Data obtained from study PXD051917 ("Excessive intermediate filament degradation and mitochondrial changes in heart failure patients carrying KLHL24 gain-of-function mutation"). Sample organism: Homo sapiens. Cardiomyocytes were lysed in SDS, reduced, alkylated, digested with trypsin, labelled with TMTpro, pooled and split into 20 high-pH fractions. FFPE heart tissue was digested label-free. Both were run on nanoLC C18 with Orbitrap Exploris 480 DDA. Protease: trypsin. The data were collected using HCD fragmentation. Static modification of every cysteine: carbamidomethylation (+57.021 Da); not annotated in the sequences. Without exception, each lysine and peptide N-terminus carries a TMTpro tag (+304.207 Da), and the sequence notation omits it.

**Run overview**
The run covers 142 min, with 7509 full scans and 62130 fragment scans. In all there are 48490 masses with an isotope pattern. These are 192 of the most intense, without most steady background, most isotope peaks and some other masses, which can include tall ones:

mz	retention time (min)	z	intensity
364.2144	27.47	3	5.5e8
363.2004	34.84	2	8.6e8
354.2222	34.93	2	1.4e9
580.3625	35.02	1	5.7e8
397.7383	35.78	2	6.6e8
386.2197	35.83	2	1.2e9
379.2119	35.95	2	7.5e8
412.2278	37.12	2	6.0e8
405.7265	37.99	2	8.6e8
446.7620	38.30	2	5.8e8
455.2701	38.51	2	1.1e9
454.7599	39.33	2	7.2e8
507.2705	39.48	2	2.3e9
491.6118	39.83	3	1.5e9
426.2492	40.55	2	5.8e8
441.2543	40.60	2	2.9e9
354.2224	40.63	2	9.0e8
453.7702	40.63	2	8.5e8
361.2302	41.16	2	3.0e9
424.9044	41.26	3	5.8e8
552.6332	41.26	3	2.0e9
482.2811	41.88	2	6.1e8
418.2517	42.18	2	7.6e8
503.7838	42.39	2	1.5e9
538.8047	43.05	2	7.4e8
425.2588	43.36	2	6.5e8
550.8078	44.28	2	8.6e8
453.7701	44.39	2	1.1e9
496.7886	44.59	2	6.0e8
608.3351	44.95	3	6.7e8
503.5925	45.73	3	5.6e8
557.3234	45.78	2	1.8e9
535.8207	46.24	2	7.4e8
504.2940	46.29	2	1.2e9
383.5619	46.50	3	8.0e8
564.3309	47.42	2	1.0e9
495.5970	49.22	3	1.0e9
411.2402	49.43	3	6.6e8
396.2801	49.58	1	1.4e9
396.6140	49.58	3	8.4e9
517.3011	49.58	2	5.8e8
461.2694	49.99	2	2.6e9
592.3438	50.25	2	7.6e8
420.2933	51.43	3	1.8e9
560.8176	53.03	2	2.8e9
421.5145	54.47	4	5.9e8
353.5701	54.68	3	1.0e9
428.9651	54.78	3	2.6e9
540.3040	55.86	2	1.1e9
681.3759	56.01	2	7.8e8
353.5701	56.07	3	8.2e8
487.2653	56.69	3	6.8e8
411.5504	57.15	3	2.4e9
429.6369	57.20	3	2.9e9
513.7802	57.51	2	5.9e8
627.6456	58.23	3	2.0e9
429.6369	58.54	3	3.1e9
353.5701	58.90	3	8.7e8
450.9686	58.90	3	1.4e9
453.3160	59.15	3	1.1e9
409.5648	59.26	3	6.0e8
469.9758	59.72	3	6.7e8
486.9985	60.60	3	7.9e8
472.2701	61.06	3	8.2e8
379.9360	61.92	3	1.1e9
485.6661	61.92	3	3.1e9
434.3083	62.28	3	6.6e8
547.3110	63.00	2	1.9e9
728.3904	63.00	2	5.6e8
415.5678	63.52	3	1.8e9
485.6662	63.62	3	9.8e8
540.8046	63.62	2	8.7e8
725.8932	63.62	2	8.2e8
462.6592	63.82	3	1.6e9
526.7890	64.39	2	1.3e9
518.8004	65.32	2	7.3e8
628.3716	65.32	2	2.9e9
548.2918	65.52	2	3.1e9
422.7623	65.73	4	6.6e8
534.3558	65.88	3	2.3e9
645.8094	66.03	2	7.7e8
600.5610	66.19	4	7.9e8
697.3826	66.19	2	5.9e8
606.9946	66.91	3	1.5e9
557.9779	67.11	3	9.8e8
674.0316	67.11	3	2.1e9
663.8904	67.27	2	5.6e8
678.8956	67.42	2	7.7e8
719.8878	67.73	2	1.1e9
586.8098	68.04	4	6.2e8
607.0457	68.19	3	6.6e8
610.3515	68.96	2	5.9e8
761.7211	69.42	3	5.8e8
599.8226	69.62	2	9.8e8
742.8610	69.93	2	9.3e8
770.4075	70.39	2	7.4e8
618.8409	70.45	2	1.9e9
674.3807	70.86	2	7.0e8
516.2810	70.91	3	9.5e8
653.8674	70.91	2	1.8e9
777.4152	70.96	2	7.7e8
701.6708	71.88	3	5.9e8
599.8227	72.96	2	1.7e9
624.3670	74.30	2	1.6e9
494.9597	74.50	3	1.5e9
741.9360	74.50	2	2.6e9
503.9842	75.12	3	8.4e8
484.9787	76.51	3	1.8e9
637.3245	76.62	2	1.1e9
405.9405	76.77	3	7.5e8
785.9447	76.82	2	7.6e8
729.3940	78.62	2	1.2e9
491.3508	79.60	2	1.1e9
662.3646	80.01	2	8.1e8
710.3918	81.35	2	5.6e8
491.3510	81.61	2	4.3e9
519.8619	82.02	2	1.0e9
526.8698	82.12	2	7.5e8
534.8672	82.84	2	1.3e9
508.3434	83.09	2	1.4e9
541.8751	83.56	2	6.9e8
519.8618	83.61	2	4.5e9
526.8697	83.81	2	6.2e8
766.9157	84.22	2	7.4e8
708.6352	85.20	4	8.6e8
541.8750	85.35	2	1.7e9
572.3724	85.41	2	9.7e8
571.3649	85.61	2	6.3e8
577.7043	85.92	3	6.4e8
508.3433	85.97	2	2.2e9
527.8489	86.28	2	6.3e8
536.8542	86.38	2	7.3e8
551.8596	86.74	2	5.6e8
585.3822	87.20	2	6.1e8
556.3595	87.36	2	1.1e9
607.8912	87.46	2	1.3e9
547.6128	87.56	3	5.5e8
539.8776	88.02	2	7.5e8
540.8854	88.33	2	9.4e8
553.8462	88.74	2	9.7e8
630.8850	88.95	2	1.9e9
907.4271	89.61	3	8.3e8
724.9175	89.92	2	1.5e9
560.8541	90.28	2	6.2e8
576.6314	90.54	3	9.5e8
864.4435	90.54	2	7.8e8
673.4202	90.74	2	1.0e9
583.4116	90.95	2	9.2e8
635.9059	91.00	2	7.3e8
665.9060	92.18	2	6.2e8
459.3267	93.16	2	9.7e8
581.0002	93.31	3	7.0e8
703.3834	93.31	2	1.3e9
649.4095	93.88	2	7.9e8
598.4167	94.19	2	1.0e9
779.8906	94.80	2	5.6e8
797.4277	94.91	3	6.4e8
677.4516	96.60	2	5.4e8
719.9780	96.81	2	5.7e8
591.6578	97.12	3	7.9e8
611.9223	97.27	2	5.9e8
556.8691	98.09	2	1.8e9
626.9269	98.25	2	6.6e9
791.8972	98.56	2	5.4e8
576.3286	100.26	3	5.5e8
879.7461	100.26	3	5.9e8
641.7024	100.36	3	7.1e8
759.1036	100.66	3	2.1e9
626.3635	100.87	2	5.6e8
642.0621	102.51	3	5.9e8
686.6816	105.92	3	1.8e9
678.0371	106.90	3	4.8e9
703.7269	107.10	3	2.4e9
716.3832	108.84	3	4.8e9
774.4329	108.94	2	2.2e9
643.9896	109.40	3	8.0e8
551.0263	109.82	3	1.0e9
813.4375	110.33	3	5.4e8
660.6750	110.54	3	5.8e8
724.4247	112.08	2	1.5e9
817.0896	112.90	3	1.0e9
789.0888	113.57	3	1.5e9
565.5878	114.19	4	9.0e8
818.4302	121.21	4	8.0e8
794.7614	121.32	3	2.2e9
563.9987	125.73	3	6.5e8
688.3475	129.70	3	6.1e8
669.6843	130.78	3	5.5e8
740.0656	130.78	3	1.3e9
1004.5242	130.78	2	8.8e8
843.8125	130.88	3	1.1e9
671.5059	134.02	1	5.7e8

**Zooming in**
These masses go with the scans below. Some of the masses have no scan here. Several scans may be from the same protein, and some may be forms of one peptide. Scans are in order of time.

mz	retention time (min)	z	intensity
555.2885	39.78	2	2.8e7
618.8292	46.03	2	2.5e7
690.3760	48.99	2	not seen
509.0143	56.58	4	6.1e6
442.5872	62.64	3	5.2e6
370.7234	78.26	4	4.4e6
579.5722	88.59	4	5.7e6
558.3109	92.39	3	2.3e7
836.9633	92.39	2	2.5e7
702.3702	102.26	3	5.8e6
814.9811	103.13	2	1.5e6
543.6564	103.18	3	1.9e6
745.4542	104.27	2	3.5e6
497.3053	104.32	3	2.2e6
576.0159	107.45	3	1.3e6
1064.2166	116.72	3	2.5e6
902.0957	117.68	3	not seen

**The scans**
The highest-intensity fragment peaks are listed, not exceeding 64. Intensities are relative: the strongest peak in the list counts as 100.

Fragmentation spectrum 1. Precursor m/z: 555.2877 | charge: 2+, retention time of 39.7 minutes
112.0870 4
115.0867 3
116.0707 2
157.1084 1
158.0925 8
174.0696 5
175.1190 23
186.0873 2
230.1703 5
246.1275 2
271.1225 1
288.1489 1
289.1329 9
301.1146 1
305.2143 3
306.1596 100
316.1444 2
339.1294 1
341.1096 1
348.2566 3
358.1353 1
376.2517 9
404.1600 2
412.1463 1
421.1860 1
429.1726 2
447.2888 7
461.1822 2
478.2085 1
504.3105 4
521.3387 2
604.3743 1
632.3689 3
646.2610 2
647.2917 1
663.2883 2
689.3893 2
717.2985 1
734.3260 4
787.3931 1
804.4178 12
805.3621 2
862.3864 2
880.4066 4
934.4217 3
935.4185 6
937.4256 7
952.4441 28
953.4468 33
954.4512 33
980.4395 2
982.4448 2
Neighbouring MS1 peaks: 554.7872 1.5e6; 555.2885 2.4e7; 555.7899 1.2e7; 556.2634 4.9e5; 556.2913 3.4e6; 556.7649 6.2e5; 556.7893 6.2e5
Proposed sequence: AAGQGDMR
Estimated confidence: 99%
Ion assignments:
112.0870 4 imm. R-NH3
115.0867 3 ?
116.0707 2 ?
157.1084 1 y1-H2O
158.0925 8 y1-NH3
174.0696 5 ?
175.1190 23 y1
186.0873 2 internal GQ
230.1703 5 ?
246.1275 2 ?
271.1225 1 ?
288.1489 1 y2-H2O
289.1329 9 y2-NH3
301.1146 1 internal QGD
305.2143 3 intact tag
306.1596 100 y2
316.1444 2 ?
339.1294 1 ?
341.1096 1 ?
348.2566 3 a1
358.1353 1 internal GQGD
376.2517 9 b1
404.1600 2 y3-NH3
412.1463 1 ?
421.1860 1 y3
429.1726 2 ?
447.2888 7 b2
461.1822 2 y4-NH3
478.2085 1 y4
504.3105 4 b3
521.3387 2 ?
604.3743 1 a4
632.3689 3 b4
646.2610 2 y6-NH3
647.2917 1 ?
663.2883 2 y6
689.3893 2 b5
717.2985 1 y7-NH3
734.3260 4 y7
787.3931 1 b6-NH3
804.4178 12 b6
805.3621 2 ?
862.3864 2 ?
880.4066 4 ?
934.4217 3 ?
935.4185 6 ?
937.4256 7 ?
952.4441 28 ?
953.4468 33 ?
954.4512 33 ?
980.4395 2 ?
982.4448 2 ?

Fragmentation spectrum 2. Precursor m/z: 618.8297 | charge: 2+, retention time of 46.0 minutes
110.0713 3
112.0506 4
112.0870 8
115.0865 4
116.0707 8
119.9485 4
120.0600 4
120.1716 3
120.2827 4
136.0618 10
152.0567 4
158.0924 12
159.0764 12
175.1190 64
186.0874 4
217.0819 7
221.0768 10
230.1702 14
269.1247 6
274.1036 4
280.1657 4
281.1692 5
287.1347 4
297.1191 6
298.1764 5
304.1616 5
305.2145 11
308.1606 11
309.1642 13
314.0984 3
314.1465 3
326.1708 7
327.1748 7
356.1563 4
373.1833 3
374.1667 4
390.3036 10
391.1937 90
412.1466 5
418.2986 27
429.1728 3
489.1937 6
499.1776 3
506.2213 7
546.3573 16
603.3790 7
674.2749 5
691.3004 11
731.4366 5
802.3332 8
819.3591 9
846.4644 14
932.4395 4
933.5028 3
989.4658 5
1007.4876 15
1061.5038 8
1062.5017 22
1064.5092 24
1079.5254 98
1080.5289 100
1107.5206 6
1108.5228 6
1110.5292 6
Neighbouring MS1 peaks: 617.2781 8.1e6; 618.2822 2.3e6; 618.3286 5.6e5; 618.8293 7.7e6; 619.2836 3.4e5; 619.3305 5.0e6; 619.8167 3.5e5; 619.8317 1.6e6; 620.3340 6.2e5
Proposed sequence: LQGQDSER
Estimated confidence: 99%
Ion assignments:
110.0713 3 ?
112.0506 4 ?
112.0870 8 imm. R-NH3
115.0865 4 ?
116.0707 8 ?
119.9485 4 ?
120.0600 4 ?
120.1716 3 ?
120.2827 4 ?
136.0618 10 ?
152.0567 4 ?
158.0924 12 y1-NH3
159.0764 12 ?
175.1190 64 y1
186.0874 4 ?
217.0819 7 ?
221.0768 10 ?
230.1702 14 ?
269.1247 6 ?
274.1036 4 ?
280.1657 4 ?
281.1692 5 ?
287.1347 4 y2-NH3
297.1191 6 ?
298.1764 5 ?
304.1616 5 y2
305.2145 11 intact tag
308.1606 11 ?
309.1642 13 ?
314.0984 3 ?
314.1465 3 internal QGQ
326.1708 7 ?
327.1748 7 ?
356.1563 4 ?
373.1833 3 y3-H2O
374.1667 4 y3-NH3
390.3036 10 a1
391.1937 90 y3
412.1466 5 ?
418.2986 27 b1
429.1728 3 internal QGQD
489.1937 6 y4-NH3
499.1776 3 ?
506.2213 7 y4
546.3573 16 b2
603.3790 7 b3
674.2749 5 y6-NH3
691.3004 11 y6
731.4366 5 b4
802.3332 8 y7-NH3
819.3591 9 y7
846.4644 14 b5
932.4395 4 ?
933.5028 3 b6
989.4658 5 ?
1007.4876 15 ?
1061.5038 8 ?
1062.5017 22 ?
1064.5092 24 ?
1079.5254 98 ?
1080.5289 100 ?
1107.5206 6 ?
1108.5228 6 ?
1110.5292 6 ?

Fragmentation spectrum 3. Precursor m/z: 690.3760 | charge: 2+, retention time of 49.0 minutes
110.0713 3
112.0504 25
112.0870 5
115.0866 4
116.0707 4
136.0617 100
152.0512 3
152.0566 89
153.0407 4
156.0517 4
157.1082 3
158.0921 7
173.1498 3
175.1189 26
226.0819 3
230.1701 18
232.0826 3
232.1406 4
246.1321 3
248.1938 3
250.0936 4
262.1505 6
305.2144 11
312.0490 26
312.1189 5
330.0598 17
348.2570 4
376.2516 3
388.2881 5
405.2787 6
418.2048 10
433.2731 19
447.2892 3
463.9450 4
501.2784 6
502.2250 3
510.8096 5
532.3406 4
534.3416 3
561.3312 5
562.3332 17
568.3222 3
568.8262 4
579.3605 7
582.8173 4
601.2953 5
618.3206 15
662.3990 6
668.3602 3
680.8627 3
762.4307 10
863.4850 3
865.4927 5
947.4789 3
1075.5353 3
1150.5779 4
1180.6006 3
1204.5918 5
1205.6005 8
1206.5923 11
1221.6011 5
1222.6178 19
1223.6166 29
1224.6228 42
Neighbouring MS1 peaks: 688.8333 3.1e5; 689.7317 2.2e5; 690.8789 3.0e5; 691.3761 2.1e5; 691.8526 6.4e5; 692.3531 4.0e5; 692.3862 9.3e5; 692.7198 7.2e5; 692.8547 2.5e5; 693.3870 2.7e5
Proposed sequence: QVTEPTSSAR
Estimated confidence: 55%
Ion assignments:
110.0713 3 ?
112.0504 25 ?
112.0870 5 imm. R-NH3
115.0866 4 ?
116.0707 4 ?
136.0617 100 ?
152.0512 3 ?
152.0566 89 ?
153.0407 4 ?
156.0517 4 ?
157.1082 3 y1-H2O
158.0921 7 y1-NH3
173.1498 3 ?
175.1189 26 y1
226.0819 3 ?
230.1701 18 ?
232.0826 3 ?
232.1406 4 ?
246.1321 3 ?
248.1938 3 ?
250.0936 4 ?
262.1505 6 ?
305.2144 11 intact tag
312.0490 26 ?
312.1189 5 ?
330.0598 17 ?
348.2570 4 ?
376.2516 3 ?
388.2881 5 ?
405.2787 6 a1
418.2048 10 ?
433.2731 19 b1
447.2892 3 ?
463.9450 4 ?
501.2784 6 ?
502.2250 3 ?
510.8096 5 ?
532.3406 4 b2
534.3416 3 ?
561.3312 5 ?
562.3332 17 ?
568.3222 3 ?
568.8262 4 ?
579.3605 7 ?
582.8173 4 ?
601.2953 5 y6-NH3
618.3206 15 y6
662.3990 6 ?
668.3602 3 ?
680.8627 3 ?
762.4307 10 b4
863.4850 3 ?
865.4927 5 ?
947.4789 3 y9
1075.5353 3 ?
1150.5779 4 ?
1180.6006 3 ?
1204.5918 5 ?
1205.6005 8 ?
1206.5923 11 ?
1221.6011 5 ?
1222.6178 19 ?
1223.6166 29 ?
1224.6228 42 ?

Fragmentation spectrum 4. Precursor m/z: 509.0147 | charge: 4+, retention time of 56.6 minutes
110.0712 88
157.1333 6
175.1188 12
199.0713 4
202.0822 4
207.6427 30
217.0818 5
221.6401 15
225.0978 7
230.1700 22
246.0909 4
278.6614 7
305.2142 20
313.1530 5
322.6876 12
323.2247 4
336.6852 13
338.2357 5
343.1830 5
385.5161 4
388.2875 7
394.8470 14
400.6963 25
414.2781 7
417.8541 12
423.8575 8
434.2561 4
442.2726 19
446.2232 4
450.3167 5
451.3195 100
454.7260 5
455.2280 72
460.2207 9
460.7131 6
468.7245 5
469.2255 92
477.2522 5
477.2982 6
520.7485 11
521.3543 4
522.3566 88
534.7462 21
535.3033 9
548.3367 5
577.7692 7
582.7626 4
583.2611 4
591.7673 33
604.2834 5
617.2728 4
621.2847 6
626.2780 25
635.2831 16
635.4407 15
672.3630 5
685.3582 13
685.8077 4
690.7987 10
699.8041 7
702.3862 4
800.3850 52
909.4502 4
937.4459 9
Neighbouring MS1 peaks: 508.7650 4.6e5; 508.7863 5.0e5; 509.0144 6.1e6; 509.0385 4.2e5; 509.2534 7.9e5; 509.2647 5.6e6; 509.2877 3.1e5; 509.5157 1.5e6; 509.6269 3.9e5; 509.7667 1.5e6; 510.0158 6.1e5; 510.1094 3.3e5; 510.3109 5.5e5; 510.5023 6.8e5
Proposed sequence: HNEDHMNSELAK
Estimated confidence: 99%
Ion assignments:
110.0712 88 imm. H
157.1333 6 ?
175.1188 12 ?
199.0713 4 internal SE-H2O
202.0822 4 internal NS
207.6427 30 ?
217.0818 5 internal SE
221.6401 15 b1 2+
225.0978 7 ?
230.1700 22 ?
246.0909 4 internal MN
278.6614 7 b2 2+
305.2142 20 intact tag
313.1530 5 b5 3+
322.6876 12 ?
323.2247 4 ?
336.6852 13 ?
338.2357 5 ?
343.1830 5 b3 2+
385.5161 4 ?
388.2875 7 ?
394.8470 14 b7 3+
400.6963 25 b4 2+
414.2781 7 a1
417.8541 12 ?
423.8575 8 b8 3+
434.2561 4 ?
442.2726 19 b1
446.2232 4 ?
450.3167 5 ?
451.3195 100 y1
454.7260 5 ?
455.2280 72 ?
460.2207 9 b5-H2O 2+
460.7131 6 b5-NH3 2+
468.7245 5 ?
469.2255 92 b5 2+
477.2522 5 ?
477.2982 6 ?
520.7485 11 ?
521.3543 4 ?
522.3566 88 y2
534.7462 21 b6 2+
535.3033 9 ?
548.3367 5 ?
577.7692 7 ?
582.7626 4 b7-H2O 2+
583.2611 4 b7-H2O 2+ isotope
591.7673 33 b7 2+
604.2834 5 ?
617.2728 4 ?
621.2847 6 ?
626.2780 25 b8-H2O 2+
635.2831 16 b8 2+
635.4407 15 y3
672.3630 5 ?
685.3582 13 b3
685.8077 4 ?
690.7987 10 b9-H2O 2+
699.8041 7 b9 2+
702.3862 4 ?
800.3850 52 b4
909.4502 4 a5
937.4459 9 b5

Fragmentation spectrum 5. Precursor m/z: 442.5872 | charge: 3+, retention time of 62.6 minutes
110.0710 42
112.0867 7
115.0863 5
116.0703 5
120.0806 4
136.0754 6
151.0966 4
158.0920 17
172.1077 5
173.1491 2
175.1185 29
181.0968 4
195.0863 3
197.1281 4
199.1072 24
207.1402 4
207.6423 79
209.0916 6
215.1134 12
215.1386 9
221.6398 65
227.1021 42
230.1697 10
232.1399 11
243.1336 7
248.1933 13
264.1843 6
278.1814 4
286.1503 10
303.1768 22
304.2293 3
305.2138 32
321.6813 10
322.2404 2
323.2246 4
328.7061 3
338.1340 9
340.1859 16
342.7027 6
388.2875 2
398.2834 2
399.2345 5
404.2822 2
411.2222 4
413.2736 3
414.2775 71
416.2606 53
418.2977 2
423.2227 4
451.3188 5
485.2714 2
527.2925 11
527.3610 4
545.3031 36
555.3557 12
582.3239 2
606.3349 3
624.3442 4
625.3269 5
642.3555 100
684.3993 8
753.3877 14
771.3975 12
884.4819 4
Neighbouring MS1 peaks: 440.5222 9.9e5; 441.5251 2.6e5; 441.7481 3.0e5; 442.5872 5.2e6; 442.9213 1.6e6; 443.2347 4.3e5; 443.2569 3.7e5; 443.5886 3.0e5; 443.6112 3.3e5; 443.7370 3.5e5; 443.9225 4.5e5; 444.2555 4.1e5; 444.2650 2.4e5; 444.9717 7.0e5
Proposed sequence: HIEPELAGR
Estimated confidence: 99%
Ion assignments:
110.0710 42 imm. H
112.0867 7 imm. R-NH3
115.0863 5 ?
116.0703 5 ?
120.0806 4 ?
136.0754 6 ?
151.0966 4 ?
158.0920 17 y1-NH3
172.1077 5 ?
173.1491 2 ?
175.1185 29 y1
181.0968 4 ?
195.0863 3 ?
197.1281 4 ?
199.1072 24 internal EP-CO
207.1402 4 ?
207.6423 79 ?
209.0916 6 internal EP-H2O
215.1134 12 y2-NH3
215.1386 9 internal IE-CO
221.6398 65 b1 2+
227.1021 42 internal EP
230.1697 10 ?
232.1399 11 y2
243.1336 7 internal IE
248.1933 13 ?
264.1843 6 ?
278.1814 4 b2 2+
286.1503 10 y3-NH3
303.1768 22 y3
304.2293 3 ?
305.2138 32 intact tag
321.6813 10 y6 2+
322.2404 2 ?
323.2246 4 ?
328.7061 3 ?
338.1340 9 ?
340.1859 16 internal IEP
342.7027 6 b3 2+
388.2875 2 ?
398.2834 2 ?
399.2345 5 y4-NH3
404.2822 2 ?
411.2222 4 internal PELA
413.2736 3 ?
414.2775 71 a1
416.2606 53 y4
418.2977 2 ?
423.2227 4 ?
451.3188 5 ?
485.2714 2 ?
527.2925 11 y5-H2O
527.3610 4 a2
545.3031 36 y5
555.3557 12 b2
582.3239 2 ?
606.3349 3 ?
624.3442 4 y6-H2O
625.3269 5 y6-NH3
642.3555 100 y6
684.3993 8 b3
753.3877 14 y7-H2O
771.3975 12 y7
884.4819 4 y8

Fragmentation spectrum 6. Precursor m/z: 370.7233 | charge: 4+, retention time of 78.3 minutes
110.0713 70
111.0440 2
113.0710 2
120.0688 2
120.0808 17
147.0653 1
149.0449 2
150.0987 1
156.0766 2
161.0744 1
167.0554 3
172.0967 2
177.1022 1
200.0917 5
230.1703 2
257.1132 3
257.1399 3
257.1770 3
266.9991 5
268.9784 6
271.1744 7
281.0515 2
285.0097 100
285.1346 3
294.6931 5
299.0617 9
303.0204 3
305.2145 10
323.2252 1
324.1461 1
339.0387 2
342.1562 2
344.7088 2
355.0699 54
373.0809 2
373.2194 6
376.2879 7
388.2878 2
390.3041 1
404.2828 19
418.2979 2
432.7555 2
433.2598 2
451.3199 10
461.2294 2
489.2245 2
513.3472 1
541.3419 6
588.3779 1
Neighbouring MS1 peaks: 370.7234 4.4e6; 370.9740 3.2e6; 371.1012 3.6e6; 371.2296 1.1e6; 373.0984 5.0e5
Proposed sequence: VHFGFHK
Estimated confidence: 99%
Ion assignments:
110.0713 70 imm. H
111.0440 2 ?
113.0710 2 ?
120.0688 2 ?
120.0808 17 imm. F
147.0653 1 ?
149.0449 2 ?
150.0987 1 ?
156.0766 2 ?
161.0744 1 ?
167.0554 3 ?
172.0967 2 ?
177.1022 1 ?
200.0917 5 ?
230.1703 2 ?
257.1132 3 ?
257.1399 3 ?
257.1770 3 ?
266.9991 5 ?
268.9784 6 ?
271.1744 7 b2 2+
281.0515 2 ?
285.0097 100 ?
285.1346 3 ?
294.6931 5 y2 2+
299.0617 9 ?
303.0204 3 ?
305.2145 10 intact tag
323.2252 1 ?
324.1461 1 ?
339.0387 2 ?
342.1562 2 internal HFG
344.7088 2 b3 2+
355.0699 54 ?
373.0809 2 ?
373.2194 6 b4 2+
376.2879 7 a1
388.2878 2 ?
390.3041 1 ?
404.2828 19 b1
418.2979 2 ?
432.7555 2 ?
433.2598 2 ?
451.3199 10 y1
461.2294 2 ?
489.2245 2 internal HFGF
513.3472 1 a2
541.3419 6 b2
588.3779 1 y2

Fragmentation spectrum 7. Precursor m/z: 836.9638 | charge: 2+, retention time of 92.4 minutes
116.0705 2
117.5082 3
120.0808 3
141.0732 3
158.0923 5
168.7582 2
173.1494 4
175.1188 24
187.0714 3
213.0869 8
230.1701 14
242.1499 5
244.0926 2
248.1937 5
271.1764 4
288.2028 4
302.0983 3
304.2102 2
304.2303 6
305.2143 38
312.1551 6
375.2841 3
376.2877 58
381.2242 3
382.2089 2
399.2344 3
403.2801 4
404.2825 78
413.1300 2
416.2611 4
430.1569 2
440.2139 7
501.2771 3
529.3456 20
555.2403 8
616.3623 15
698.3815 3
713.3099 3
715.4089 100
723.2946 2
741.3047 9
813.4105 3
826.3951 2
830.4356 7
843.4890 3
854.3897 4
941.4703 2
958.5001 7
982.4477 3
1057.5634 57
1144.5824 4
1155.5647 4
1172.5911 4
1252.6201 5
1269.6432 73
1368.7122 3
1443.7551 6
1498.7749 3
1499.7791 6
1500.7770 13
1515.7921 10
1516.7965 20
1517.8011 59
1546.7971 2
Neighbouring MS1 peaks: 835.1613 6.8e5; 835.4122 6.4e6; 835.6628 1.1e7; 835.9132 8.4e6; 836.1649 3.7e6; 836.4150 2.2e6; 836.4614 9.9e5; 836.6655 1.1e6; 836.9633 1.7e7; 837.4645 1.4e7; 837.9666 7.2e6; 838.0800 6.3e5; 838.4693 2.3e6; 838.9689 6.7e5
Proposed sequence: VPDVQDGELQLR
Estimated confidence: 99%
Ion assignments:
116.0705 2 ?
117.5082 3 ?
120.0808 3 ?
141.0732 3 ?
158.0923 5 y1-NH3
168.7582 2 ?
173.1494 4 ?
175.1188 24 y1
187.0714 3 internal GE
213.0869 8 internal PD
230.1701 14 ?
242.1499 5 internal LQ
244.0926 2 internal QD
248.1937 5 ?
271.1764 4 y2-NH3
288.2028 4 y2
302.0983 3 internal DGE
304.2102 2 ?
304.2303 6 ?
305.2143 38 intact tag
312.1551 6 internal PDV
375.2841 3 ?
376.2877 58 a1
381.2242 3 ?
382.2089 2 ?
399.2344 3 y3-NH3
403.2801 4 ?
404.2825 78 b1
413.1300 2 ?
416.2611 4 y3
430.1569 2 internal QDGE
440.2139 7 internal PDVQ
501.2771 3 ?
529.3456 20 y4
555.2403 8 internal PDVQD
616.3623 15 b3
698.3815 3 y6-NH3
713.3099 3 ?
715.4089 100 y6
723.2946 2 ?
741.3047 9 ?
813.4105 3 y7-NH3
826.3951 2 ?
830.4356 7 y7
843.4890 3 b5
854.3897 4 ?
941.4703 2 y8-NH3
958.5001 7 ?
982.4477 3 ?
1057.5634 57 y9
1144.5824 4 b8
1155.5647 4 y10-NH3
1172.5911 4 y10
1252.6201 5 y11-NH3
1269.6432 73 y11
1368.7122 3 ?
1443.7551 6 ?
1498.7749 3 ?
1499.7791 6 ?
1500.7770 13 ?
1515.7921 10 ?
1516.7965 20 ?
1517.8011 59 ?
1546.7971 2 ?

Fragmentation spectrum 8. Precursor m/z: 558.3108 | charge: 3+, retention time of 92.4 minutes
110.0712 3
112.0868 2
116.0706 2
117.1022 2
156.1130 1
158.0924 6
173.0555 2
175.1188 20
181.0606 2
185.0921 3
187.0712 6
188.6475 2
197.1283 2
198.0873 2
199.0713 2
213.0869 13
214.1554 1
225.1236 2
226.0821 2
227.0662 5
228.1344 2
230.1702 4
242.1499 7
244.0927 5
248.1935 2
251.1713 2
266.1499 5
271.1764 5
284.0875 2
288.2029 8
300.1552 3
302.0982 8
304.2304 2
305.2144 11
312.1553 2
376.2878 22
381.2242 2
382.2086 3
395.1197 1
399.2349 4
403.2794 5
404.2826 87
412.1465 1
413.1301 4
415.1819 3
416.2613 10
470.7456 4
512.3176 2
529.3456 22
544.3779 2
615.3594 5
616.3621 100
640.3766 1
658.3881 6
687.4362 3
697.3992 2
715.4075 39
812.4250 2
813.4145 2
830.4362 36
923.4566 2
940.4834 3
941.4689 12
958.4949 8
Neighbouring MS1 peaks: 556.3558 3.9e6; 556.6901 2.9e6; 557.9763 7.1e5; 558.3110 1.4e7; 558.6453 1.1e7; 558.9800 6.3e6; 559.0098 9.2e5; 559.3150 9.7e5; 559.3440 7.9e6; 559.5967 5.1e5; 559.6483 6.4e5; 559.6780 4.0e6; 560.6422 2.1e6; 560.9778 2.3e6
The same neutral mass as scan 7, at another charge and at about the same time. Recurring here: scan 7's b1, b3, y1, y2, y3, y4, y6 and y7.
Proposed sequence: VPDVQDGELQLR
Estimated confidence: 99%
Ion assignments:
110.0712 3 ?
112.0868 2 imm. R-NH3
116.0706 2 ?
117.1022 2 ?
156.1130 1 ?
158.0924 6 y1-NH3
173.0555 2 internal DG
175.1188 20 y1
181.0606 2 ?
185.0921 3 internal PD-CO
187.0712 6 internal GE
188.6475 2 ?
197.1283 2 ?
198.0873 2 ?
199.0713 2 ?
213.0869 13 internal PD
214.1554 1 internal LQ-CO
225.1236 2 ?
226.0821 2 ?
227.0662 5 ?
228.1344 2 internal VQ
230.1702 4 ?
242.1499 7 internal LQ
244.0927 5 internal QD
248.1935 2 ?
251.1713 2 ?
266.1499 5 ?
271.1764 5 y2-NH3
284.0875 2 internal DGE-H2O
288.2029 8 y2
300.1552 3 internal GEL
302.0982 8 internal DGE
304.2304 2 ?
305.2144 11 intact tag
312.1553 2 internal PDV
376.2878 22 a1
381.2242 2 ?
382.2086 3 ?
395.1197 1 ?
399.2349 4 y3-NH3
403.2794 5 ?
404.2826 87 b1
412.1465 1 ?
413.1301 4 ?
415.1819 3 internal DGEL
416.2613 10 y3
470.7456 4 y8-H2O 2+
512.3176 2 y4-NH3
529.3456 22 y4
544.3779 2 ?
615.3594 5 ?
616.3621 100 b3
640.3766 1 y5-H2O
658.3881 6 y5
687.4362 3 ?
697.3992 2 y6-H2O
715.4075 39 y6
812.4250 2 y7-H2O
813.4145 2 y7-NH3
830.4362 36 y7
923.4566 2 ?
940.4834 3 y8-H2O
941.4689 12 y8-NH3
958.4949 8 y8

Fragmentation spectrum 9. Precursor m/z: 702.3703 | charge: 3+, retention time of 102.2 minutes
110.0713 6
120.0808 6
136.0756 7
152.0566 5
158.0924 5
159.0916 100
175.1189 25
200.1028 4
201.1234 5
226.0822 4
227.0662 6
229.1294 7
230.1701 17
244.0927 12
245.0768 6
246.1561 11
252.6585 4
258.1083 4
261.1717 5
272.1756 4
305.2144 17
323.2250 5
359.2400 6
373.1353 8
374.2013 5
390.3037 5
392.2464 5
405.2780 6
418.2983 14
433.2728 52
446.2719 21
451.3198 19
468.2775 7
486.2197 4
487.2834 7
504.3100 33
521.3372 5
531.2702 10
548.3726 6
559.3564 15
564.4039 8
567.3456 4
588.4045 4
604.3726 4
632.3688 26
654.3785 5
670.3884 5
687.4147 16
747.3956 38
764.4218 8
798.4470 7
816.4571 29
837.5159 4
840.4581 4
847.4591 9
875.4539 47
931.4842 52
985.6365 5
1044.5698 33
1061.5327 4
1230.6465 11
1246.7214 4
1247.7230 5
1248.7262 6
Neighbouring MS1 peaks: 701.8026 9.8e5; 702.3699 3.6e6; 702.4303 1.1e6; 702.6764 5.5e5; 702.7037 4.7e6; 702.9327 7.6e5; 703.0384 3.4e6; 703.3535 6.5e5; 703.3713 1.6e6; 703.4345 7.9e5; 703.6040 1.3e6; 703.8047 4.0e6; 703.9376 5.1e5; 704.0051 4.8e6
Proposed sequence: QAQDQWLDEQLSIAR
Estimated confidence: 99%
Ion assignments:
110.0713 6 ?
120.0808 6 ?
136.0756 7 ?
152.0566 5 ?
158.0924 5 y1-NH3
159.0916 100 imm. W
175.1189 25 y1
200.1028 4 internal AQ
201.1234 5 internal LS
226.0822 4 ?
227.0662 6 internal DE-H2O
229.1294 7 y2-NH3
230.1701 17 ?
244.0927 12 internal QD
245.0768 6 internal DE
246.1561 11 y2
252.6585 4 ?
258.1083 4 internal EQ
261.1717 5 ?
272.1756 4 ?
305.2144 17 intact tag
323.2250 5 ?
359.2400 6 y3
373.1353 8 internal DEQ
374.2013 5 ?
390.3037 5 ?
392.2464 5 ?
405.2780 6 a1
418.2983 14 ?
433.2728 52 b1
446.2719 21 y4
451.3198 19 ?
468.2775 7 ?
486.2197 4 internal LDEQ
487.2834 7 b2-NH3
504.3100 33 b2
521.3372 5 ?
531.2702 10 ?
548.3726 6 ?
559.3564 15 y5
564.4039 8 ?
567.3456 4 ?
588.4045 4 ?
604.3726 4 a3
632.3688 26 b3
654.3785 5 ?
670.3884 5 y6-NH3
687.4147 16 y6
747.3956 38 b4
764.4218 8 ?
798.4470 7 y7-H2O
816.4571 29 y7
837.5159 4 ?
840.4581 4 ?
847.4591 9 a5
875.4539 47 b5
931.4842 52 y8
985.6365 5 ?
1044.5698 33 y9
1061.5327 4 b6
1230.6465 11 y10
1246.7214 4 ?
1247.7230 5 ?
1248.7262 6 ?

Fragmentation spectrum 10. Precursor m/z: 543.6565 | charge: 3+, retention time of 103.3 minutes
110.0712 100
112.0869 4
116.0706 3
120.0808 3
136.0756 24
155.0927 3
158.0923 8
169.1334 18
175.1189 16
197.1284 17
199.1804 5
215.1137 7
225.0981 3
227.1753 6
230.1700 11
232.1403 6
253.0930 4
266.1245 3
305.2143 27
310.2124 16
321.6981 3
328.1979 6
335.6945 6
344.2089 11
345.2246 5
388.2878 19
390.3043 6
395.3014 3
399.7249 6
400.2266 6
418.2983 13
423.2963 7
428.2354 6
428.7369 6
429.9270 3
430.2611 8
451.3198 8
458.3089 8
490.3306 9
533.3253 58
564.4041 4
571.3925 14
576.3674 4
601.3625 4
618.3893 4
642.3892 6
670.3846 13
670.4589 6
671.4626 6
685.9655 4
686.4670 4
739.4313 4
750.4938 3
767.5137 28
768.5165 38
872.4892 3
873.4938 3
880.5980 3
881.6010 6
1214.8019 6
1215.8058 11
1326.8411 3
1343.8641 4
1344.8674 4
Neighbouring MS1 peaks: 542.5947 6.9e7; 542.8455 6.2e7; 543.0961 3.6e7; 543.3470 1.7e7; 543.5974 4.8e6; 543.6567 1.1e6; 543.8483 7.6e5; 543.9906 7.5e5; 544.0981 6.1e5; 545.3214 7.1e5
Proposed sequence: IASYYYLK
Estimated confidence: 90%
Ion assignments:
110.0712 100 ?
112.0869 4 ?
116.0706 3 ?
120.0808 3 ?
136.0756 24 imm. Y
155.0927 3 ?
158.0923 8 ?
169.1334 18 ?
175.1189 16 ?
197.1284 17 ?
199.1804 5 ?
215.1137 7 ?
225.0981 3 ?
227.1753 6 ?
230.1700 11 ?
232.1403 6 ?
253.0930 4 ?
266.1245 3 ?
305.2143 27 intact tag
310.2124 16 ?
321.6981 3 ?
328.1979 6 ?
335.6945 6 ?
344.2089 11 ?
345.2246 5 ?
388.2878 19 ?
390.3043 6 a1
395.3014 3 ?
399.7249 6 ?
400.2266 6 ?
418.2983 13 b1
423.2963 7 ?
428.2354 6 ?
428.7369 6 ?
429.9270 3 ?
430.2611 8 ?
451.3198 8 y1
458.3089 8 ?
490.3306 9 ?
533.3253 58 ?
564.4041 4 y2
571.3925 14 ?
576.3674 4 b3
601.3625 4 ?
618.3893 4 ?
642.3892 6 ?
670.3846 13 ?
670.4589 6 ?
671.4626 6 ?
685.9655 4 ?
686.4670 4 ?
739.4313 4 b4
750.4938 3 ?
767.5137 28 ?
768.5165 38 ?
872.4892 3 ?
873.4938 3 ?
880.5980 3 ?
881.6010 6 ?
1214.8019 6 ?
1215.8058 11 ?
1326.8411 3 ?
1343.8641 4 ?
1344.8674 4 ?
Probable co-eluting peptide: IDHQGKLPVLLLGR, 4+, precursor 542.59. Ions: y1 175.1189, y2 232.1403, y3 345.2246, y4 458.3089, b2 533.3253, y5 571.3925, b3 670.3846, y6 670.4589, y7 767.5137, y8 880.5980

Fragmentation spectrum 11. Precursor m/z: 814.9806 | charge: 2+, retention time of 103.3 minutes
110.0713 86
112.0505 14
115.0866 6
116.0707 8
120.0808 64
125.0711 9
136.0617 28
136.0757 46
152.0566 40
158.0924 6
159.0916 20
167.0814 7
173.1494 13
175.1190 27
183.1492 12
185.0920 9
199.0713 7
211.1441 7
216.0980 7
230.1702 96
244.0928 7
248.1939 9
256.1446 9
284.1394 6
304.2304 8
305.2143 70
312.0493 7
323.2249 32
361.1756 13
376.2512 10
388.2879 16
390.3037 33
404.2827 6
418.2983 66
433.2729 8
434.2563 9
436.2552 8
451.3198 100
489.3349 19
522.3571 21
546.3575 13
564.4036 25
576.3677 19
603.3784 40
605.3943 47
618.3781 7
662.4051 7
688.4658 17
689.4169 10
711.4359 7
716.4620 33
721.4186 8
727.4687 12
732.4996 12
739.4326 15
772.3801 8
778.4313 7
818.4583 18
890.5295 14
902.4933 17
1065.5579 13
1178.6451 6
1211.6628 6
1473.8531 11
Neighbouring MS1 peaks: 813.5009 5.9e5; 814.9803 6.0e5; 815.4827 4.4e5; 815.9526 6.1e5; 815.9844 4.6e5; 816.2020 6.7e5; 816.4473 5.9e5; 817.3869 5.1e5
Same neutral mass as scan 10, in a different charge state and at about the same time. Recurring here: that scan's b1, b3, b4, y1 and y2.
Proposed sequence: IASYYYLK
Estimated confidence: 99%
Ion assignments:
110.0713 86 ?
112.0505 14 ?
115.0866 6 ?
116.0707 8 ?
120.0808 64 ?
125.0711 9 ?
136.0617 28 ?
136.0757 46 imm. Y
152.0566 40 ?
158.0924 6 ?
159.0916 20 ?
167.0814 7 ?
173.1494 13 ?
175.1190 27 ?
183.1492 12 ?
185.0920 9 ?
199.0713 7 ?
211.1441 7 ?
216.0980 7 ?
230.1702 96 ?
244.0928 7 ?
248.1939 9 ?
256.1446 9 ?
284.1394 6 ?
304.2304 8 ?
305.2143 70 intact tag
312.0493 7 ?
323.2249 32 ?
361.1756 13 ?
376.2512 10 ?
388.2879 16 ?
390.3037 33 a1
404.2827 6 ?
418.2983 66 b1
433.2729 8 ?
434.2563 9 ?
436.2552 8 ?
451.3198 100 y1
489.3349 19 b2
522.3571 21 ?
546.3575 13 ?
564.4036 25 y2
576.3677 19 b3
603.3784 40 ?
605.3943 47 ?
618.3781 7 ?
662.4051 7 ?
688.4658 17 ?
689.4169 10 ?
711.4359 7 a4
716.4620 33 ?
721.4186 8 b4-H2O
727.4687 12 y3
732.4996 12 ?
739.4326 15 b4
772.3801 8 ?
778.4313 7 ?
818.4583 18 ?
890.5295 14 y4
902.4933 17 b5
1065.5579 13 b6
1178.6451 6 b7
1211.6628 6 y7
1473.8531 11 ?

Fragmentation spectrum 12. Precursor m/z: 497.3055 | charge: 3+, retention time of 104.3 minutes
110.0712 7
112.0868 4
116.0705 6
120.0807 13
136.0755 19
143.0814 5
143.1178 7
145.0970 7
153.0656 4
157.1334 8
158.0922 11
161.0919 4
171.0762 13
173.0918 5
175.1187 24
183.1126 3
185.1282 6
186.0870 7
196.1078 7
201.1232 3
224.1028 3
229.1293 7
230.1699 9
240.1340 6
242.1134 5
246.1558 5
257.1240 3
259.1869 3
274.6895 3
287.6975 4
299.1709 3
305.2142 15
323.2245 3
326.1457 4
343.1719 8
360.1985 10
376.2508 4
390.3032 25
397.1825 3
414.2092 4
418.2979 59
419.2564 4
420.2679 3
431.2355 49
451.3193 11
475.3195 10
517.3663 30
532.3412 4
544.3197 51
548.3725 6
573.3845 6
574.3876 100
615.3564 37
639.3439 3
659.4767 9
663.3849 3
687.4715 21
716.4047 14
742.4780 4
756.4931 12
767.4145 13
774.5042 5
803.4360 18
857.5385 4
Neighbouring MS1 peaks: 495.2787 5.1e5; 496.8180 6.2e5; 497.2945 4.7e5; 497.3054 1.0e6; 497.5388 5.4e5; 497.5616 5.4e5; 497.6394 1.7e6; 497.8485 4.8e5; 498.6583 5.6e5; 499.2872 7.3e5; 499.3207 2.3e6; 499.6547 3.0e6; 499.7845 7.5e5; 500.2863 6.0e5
Proposed sequence: IVGLSTALANAR
Estimated confidence: 99%
Ion assignments:
110.0712 7 ?
112.0868 4 imm. R-NH3
116.0705 6 ?
120.0807 13 ?
136.0755 19 ?
143.0814 5 ?
143.1178 7 ?
145.0970 7 internal TA-CO
153.0656 4 ?
157.1334 8 internal AL-CO
158.0922 11 y1-NH3
161.0919 4 ?
171.0762 13 ?
173.0918 5 internal TA
175.1187 24 y1
183.1126 3 internal LS-H2O
185.1282 6 internal AL
186.0870 7 internal AN
196.1078 7 ?
201.1232 3 internal LS
224.1028 3 ?
229.1293 7 y2-NH3
230.1699 9 ?
240.1340 6 ?
242.1134 5 ?
246.1558 5 y2
257.1240 3 internal ANA
259.1869 3 ?
274.6895 3 ?
287.6975 4 ?
299.1709 3 internal LAN
305.2142 15 intact tag
323.2245 3 ?
326.1457 4 ?
343.1719 8 y3-NH3
360.1985 10 y3
376.2508 4 ?
390.3032 25 a1
397.1825 3 ?
414.2092 4 y4-NH3
418.2979 59 b1
419.2564 4 ?
420.2679 3 ?
431.2355 49 y4
451.3193 11 ?
475.3195 10 ?
517.3663 30 b2
532.3412 4 ?
544.3197 51 y5
548.3725 6 ?
573.3845 6 ?
574.3876 100 b3
615.3564 37 y6
639.3439 3 ?
659.4767 9 a4
663.3849 3 ?
687.4715 21 b4
716.4047 14 y7
742.4780 4 ?
756.4931 12 b5-H2O
767.4145 13 ?
774.5042 5 b5
803.4360 18 y8
857.5385 4 b6-H2O

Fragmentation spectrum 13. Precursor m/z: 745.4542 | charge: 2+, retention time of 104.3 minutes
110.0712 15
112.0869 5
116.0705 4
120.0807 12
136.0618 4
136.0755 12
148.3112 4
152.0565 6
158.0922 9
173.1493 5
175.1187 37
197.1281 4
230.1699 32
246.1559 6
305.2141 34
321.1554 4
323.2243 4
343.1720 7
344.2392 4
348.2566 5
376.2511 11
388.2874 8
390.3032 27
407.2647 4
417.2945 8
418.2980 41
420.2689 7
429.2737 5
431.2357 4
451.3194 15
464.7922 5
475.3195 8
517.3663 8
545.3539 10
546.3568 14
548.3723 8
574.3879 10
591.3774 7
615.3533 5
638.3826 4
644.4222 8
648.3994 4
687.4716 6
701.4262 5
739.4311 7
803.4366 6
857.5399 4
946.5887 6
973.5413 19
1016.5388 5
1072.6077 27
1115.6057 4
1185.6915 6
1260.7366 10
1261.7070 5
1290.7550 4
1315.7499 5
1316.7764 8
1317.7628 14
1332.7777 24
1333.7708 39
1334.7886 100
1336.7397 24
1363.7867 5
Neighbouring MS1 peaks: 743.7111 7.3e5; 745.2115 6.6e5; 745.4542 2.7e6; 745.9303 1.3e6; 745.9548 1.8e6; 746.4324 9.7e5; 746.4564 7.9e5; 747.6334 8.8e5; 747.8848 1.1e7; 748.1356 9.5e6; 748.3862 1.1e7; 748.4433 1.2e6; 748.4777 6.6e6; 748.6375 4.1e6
The same neutral mass as scan 12, in a different charge state and at about the same time. The peaks in common include scan 12's b2, b3, b4, y1, y2, y4, y6 and y8.
Proposed sequence: IVGLSTALANAR
Estimated confidence: 99%
Ion assignments:
110.0712 15 ?
112.0869 5 imm. R-NH3
116.0705 4 ?
120.0807 12 ?
136.0618 4 ?
136.0755 12 ?
148.3112 4 ?
152.0565 6 ?
158.0922 9 y1-NH3
173.1493 5 ?
175.1187 37 y1
197.1281 4 ?
230.1699 32 ?
246.1559 6 y2
305.2141 34 intact tag
321.1554 4 ?
323.2243 4 ?
343.1720 7 y3-NH3
344.2392 4 ?
348.2566 5 ?
376.2511 11 ?
388.2874 8 ?
390.3032 27 a1
407.2647 4 ?
417.2945 8 ?
418.2980 41 b1
420.2689 7 ?
429.2737 5 ?
431.2357 4 y4
451.3194 15 ?
464.7922 5 ?
475.3195 8 ?
517.3663 8 b2
545.3539 10 ?
546.3568 14 ?
548.3723 8 ?
574.3879 10 b3
591.3774 7 ?
615.3533 5 y6
638.3826 4 ?
644.4222 8 ?
648.3994 4 ?
687.4716 6 b4
701.4262 5 ?
739.4311 7 ?
803.4366 6 y8
857.5399 4 b6-H2O
946.5887 6 b7
973.5413 19 y10
1016.5388 5 ?
1072.6077 27 y11
1115.6057 4 ?
1185.6915 6 ?
1260.7366 10 ?
1261.7070 5 ?
1290.7550 4 ?
1315.7499 5 ?
1316.7764 8 ?
1317.7628 14 ?
1332.7777 24 ?
1333.7708 39 ?
1334.7886 100 ?
1336.7397 24 ?
1363.7867 5 ?
Probable co-eluting peptide: AVYTLTSLYR, 2+, precursor 745.93. Ions: b2 475.3195, b3 638.3826, b4 739.4311, y8 1016.5388, y9 1115.6057

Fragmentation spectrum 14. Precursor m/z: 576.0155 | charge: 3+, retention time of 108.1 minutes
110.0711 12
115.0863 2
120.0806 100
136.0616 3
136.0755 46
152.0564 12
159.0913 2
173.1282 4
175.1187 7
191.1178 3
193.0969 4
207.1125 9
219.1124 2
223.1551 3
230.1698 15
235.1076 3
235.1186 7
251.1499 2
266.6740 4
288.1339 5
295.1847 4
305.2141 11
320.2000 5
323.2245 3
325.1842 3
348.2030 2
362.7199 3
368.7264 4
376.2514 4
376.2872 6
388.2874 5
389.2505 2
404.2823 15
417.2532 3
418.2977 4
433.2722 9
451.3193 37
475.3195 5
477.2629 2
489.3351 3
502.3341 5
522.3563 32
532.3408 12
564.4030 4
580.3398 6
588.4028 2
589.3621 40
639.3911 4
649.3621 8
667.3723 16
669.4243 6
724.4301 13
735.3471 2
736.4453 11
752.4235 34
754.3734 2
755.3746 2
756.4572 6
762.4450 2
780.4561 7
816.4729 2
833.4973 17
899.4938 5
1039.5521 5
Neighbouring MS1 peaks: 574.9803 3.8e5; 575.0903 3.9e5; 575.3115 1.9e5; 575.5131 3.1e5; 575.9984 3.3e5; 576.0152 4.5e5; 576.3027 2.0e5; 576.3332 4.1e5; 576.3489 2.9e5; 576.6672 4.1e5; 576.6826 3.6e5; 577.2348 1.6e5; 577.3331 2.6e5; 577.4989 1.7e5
Proposed sequence: QFSILPPHILTR
Estimated confidence: 99%
Ion assignments:
110.0711 12 imm. H
115.0863 2 ?
120.0806 100 imm. F
136.0616 3 ?
136.0755 46 ?
152.0564 12 ?
159.0913 2 ?
173.1282 4 ?
175.1187 7 y1
191.1178 3 ?
193.0969 4 ?
207.1125 9 ?
219.1124 2 ?
223.1551 3 ?
230.1698 15 ?
235.1076 3 ?
235.1186 7 ?
251.1499 2 ?
266.6740 4 ?
288.1339 5 ?
295.1847 4 ?
305.2141 11 intact tag
320.2000 5 y5 2+
323.2245 3 ?
325.1842 3 ?
348.2030 2 internal PHI
362.7199 3 ?
368.7264 4 y6 2+
376.2514 4 ?
376.2872 6 ?
388.2874 5 ?
389.2505 2 y3
404.2823 15 ?
417.2532 3 y7 2+
418.2977 4 ?
433.2722 9 b1
451.3193 37 ?
475.3195 5 ?
477.2629 2 ?
489.3351 3 ?
502.3341 5 y4
522.3563 32 ?
532.3408 12 ?
564.4030 4 ?
580.3398 6 b2
588.4028 2 ?
589.3621 40 ?
639.3911 4 y5
649.3621 8 b3-H2O
667.3723 16 b3
669.4243 6 ?
724.4301 13 ?
735.3471 2 ?
736.4453 11 y6
752.4235 34 ?
754.3734 2 ?
755.3746 2 ?
756.4572 6 ?
762.4450 2 b4-H2O
780.4561 7 b4
816.4729 2 y7-NH3
833.4973 17 y7
899.4938 5 ?
1039.5521 5 ?

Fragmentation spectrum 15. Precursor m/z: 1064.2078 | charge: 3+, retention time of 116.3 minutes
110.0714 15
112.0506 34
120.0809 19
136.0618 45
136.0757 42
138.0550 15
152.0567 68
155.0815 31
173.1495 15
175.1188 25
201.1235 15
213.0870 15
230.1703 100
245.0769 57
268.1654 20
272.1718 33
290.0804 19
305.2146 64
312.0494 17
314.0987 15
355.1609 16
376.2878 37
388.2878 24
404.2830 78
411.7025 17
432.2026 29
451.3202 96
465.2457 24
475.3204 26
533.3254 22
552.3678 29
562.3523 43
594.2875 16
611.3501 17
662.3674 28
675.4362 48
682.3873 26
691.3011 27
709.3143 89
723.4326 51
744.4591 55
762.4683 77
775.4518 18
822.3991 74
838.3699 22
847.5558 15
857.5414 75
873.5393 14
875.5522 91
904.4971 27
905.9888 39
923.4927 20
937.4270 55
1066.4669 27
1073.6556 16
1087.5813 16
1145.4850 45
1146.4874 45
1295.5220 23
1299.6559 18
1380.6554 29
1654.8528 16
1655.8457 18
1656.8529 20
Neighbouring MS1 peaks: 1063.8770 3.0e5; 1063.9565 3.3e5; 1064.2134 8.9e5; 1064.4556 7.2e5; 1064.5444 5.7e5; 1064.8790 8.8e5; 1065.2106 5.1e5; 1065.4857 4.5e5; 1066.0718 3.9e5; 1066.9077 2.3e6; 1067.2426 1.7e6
Proposed sequence: VEELEMTEDIRLEPDLYEACK
Estimated confidence: 99%
Ion assignments:
110.0714 15 ?
112.0506 34 ?
120.0809 19 ?
136.0618 45 ?
136.0757 42 imm. Y
138.0550 15 ?
152.0567 68 ?
155.0815 31 ?
173.1495 15 ?
175.1188 25 ?
201.1235 15 ?
213.0870 15 ?
230.1703 100 ?
245.0769 57 ?
268.1654 20 ?
272.1718 33 ?
290.0804 19 ?
305.2146 64 intact tag
312.0494 17 ?
314.0987 15 ?
355.1609 16 ?
376.2878 37 a1
388.2878 24 ?
404.2830 78 b1
411.7025 17 ?
432.2026 29 ?
451.3202 96 y1
465.2457 24 ?
475.3204 26 ?
533.3254 22 b2
552.3678 29 ?
562.3523 43 ?
594.2875 16 ?
611.3501 17 y2
662.3674 28 b3
675.4362 48 ?
682.3873 26 y3
691.3011 27 ?
709.3143 89 ?
723.4326 51 ?
744.4591 55 ?
762.4683 77 ?
775.4518 18 b4
822.3991 74 ?
838.3699 22 ?
847.5558 15 ?
857.5414 75 ?
873.5393 14 ?
875.5522 91 ?
904.4971 27 b5
905.9888 39 y12 2+
923.4927 20 ?
937.4270 55 ?
1066.4669 27 ?
1073.6556 16 ?
1087.5813 16 y6
1145.4850 45 ?
1146.4874 45 ?
1295.5220 23 ?
1299.6559 18 y8
1380.6554 29 b9
1654.8528 16 ?
1655.8457 18 ?
1656.8529 20 ?

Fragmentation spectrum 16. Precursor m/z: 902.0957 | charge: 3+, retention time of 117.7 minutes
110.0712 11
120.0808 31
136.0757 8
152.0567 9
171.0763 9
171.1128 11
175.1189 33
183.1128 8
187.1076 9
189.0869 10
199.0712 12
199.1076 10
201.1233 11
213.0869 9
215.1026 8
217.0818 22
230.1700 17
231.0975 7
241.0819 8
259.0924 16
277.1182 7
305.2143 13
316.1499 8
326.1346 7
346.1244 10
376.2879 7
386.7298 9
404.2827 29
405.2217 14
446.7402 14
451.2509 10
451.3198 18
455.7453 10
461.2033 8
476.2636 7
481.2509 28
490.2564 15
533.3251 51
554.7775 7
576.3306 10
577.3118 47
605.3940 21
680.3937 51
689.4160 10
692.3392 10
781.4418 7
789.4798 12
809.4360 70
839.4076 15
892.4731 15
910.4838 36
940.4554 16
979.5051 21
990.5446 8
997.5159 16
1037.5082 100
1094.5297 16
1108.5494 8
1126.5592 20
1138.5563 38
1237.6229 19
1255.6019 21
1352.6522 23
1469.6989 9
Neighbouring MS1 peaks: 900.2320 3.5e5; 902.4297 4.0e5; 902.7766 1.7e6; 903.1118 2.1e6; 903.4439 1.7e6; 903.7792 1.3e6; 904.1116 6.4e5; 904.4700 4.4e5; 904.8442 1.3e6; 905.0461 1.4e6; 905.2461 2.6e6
Proposed sequence: DGVLTEAMMDACVQDAVQQYR
Estimated confidence: 60%
Ion assignments:
110.0712 11 ?
120.0808 31 ?
136.0757 8 imm. Y
152.0567 9 ?
171.0763 9 ?
171.1128 11 ?
175.1189 33 y1
183.1128 8 ?
187.1076 9 ?
189.0869 10 ?
199.0712 12 ?
199.1076 10 ?
201.1233 11 ?
213.0869 9 ?
215.1026 8 ?
217.0818 22 ?
230.1700 17 ?
231.0975 7 ?
241.0819 8 ?
259.0924 16 ?
277.1182 7 ?
305.2143 13 intact tag
316.1499 8 ?
326.1346 7 ?
346.1244 10 ?
376.2879 7 ?
386.7298 9 ?
404.2827 29 ?
405.2217 14 ?
446.7402 14 ?
451.2509 10 ?
451.3198 18 ?
455.7453 10 ?
461.2033 8 ?
476.2636 7 ?
481.2509 28 ?
490.2564 15 ?
533.3251 51 ?
554.7775 7 ?
576.3306 10 b3
577.3118 47 ?
605.3940 21 ?
680.3937 51 ?
689.4160 10 b4
692.3392 10 ?
781.4418 7 ?
789.4798 12 ?
809.4360 70 ?
839.4076 15 ?
892.4731 15 ?
910.4838 36 ?
940.4554 16 ?
979.5051 21 ?
990.5446 8 b7
997.5159 16 ?
1037.5082 100 ?
1094.5297 16 ?
1108.5494 8 ?
1126.5592 20 ?
1138.5563 38 ?
1237.6229 19 ?
1255.6019 21 ?
1352.6522 23 ?
1469.6989 9 ?

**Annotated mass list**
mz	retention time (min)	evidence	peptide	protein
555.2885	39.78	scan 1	AAGQGDMR	HMGN5
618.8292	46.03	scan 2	LQGQDSER	PACSIN3
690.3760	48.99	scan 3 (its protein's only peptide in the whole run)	QVTEPTSSAR (uncertain)	SYT9, if the peptide is right (rests on one peptide)
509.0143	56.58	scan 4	HNEDHMNSELAK	ASCC3
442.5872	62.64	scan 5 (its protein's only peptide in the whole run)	HIEPELAGR	CCZ1 (rests on one peptide)
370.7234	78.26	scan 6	VHFGFHK	ASCC3
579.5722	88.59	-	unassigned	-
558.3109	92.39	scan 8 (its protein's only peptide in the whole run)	VPDVQDGELQLR	PLEC (rests on one peptide)
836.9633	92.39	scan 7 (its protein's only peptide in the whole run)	VPDVQDGELQLR	PLEC (rests on one peptide)
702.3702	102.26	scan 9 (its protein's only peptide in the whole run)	QAQDQWLDEQLSIAR	CPPED1 (rests on one peptide)
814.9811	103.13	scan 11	IASYYYLK	ASCC3
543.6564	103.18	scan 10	IASYYYLK	ASCC3
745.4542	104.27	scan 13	IVGLSTALANAR	ASCC3
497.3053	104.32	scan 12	IVGLSTALANAR	ASCC3
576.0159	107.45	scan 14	QFSILPPHILTR	ASCC3
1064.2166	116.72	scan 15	VEELEMTEDIRLEPDLYEACK	GLG1
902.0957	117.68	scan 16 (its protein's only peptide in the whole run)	DGVLTEAMMDACVQDAVQQYR (uncertain)	ATAD3B, if the peptide is right (rests on one peptide)

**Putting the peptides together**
- Scans 4, 6, 10, 11, 12, 13 and 14: 5 peptides of Activating signal cointegrator 1 complex subunit 3 (ASCC3, Q8N3C0). These scans cover residues 1129-1140, 1486-1497, 1818-1825, 1862-1873 and 2089-2095 of its 2202 residues.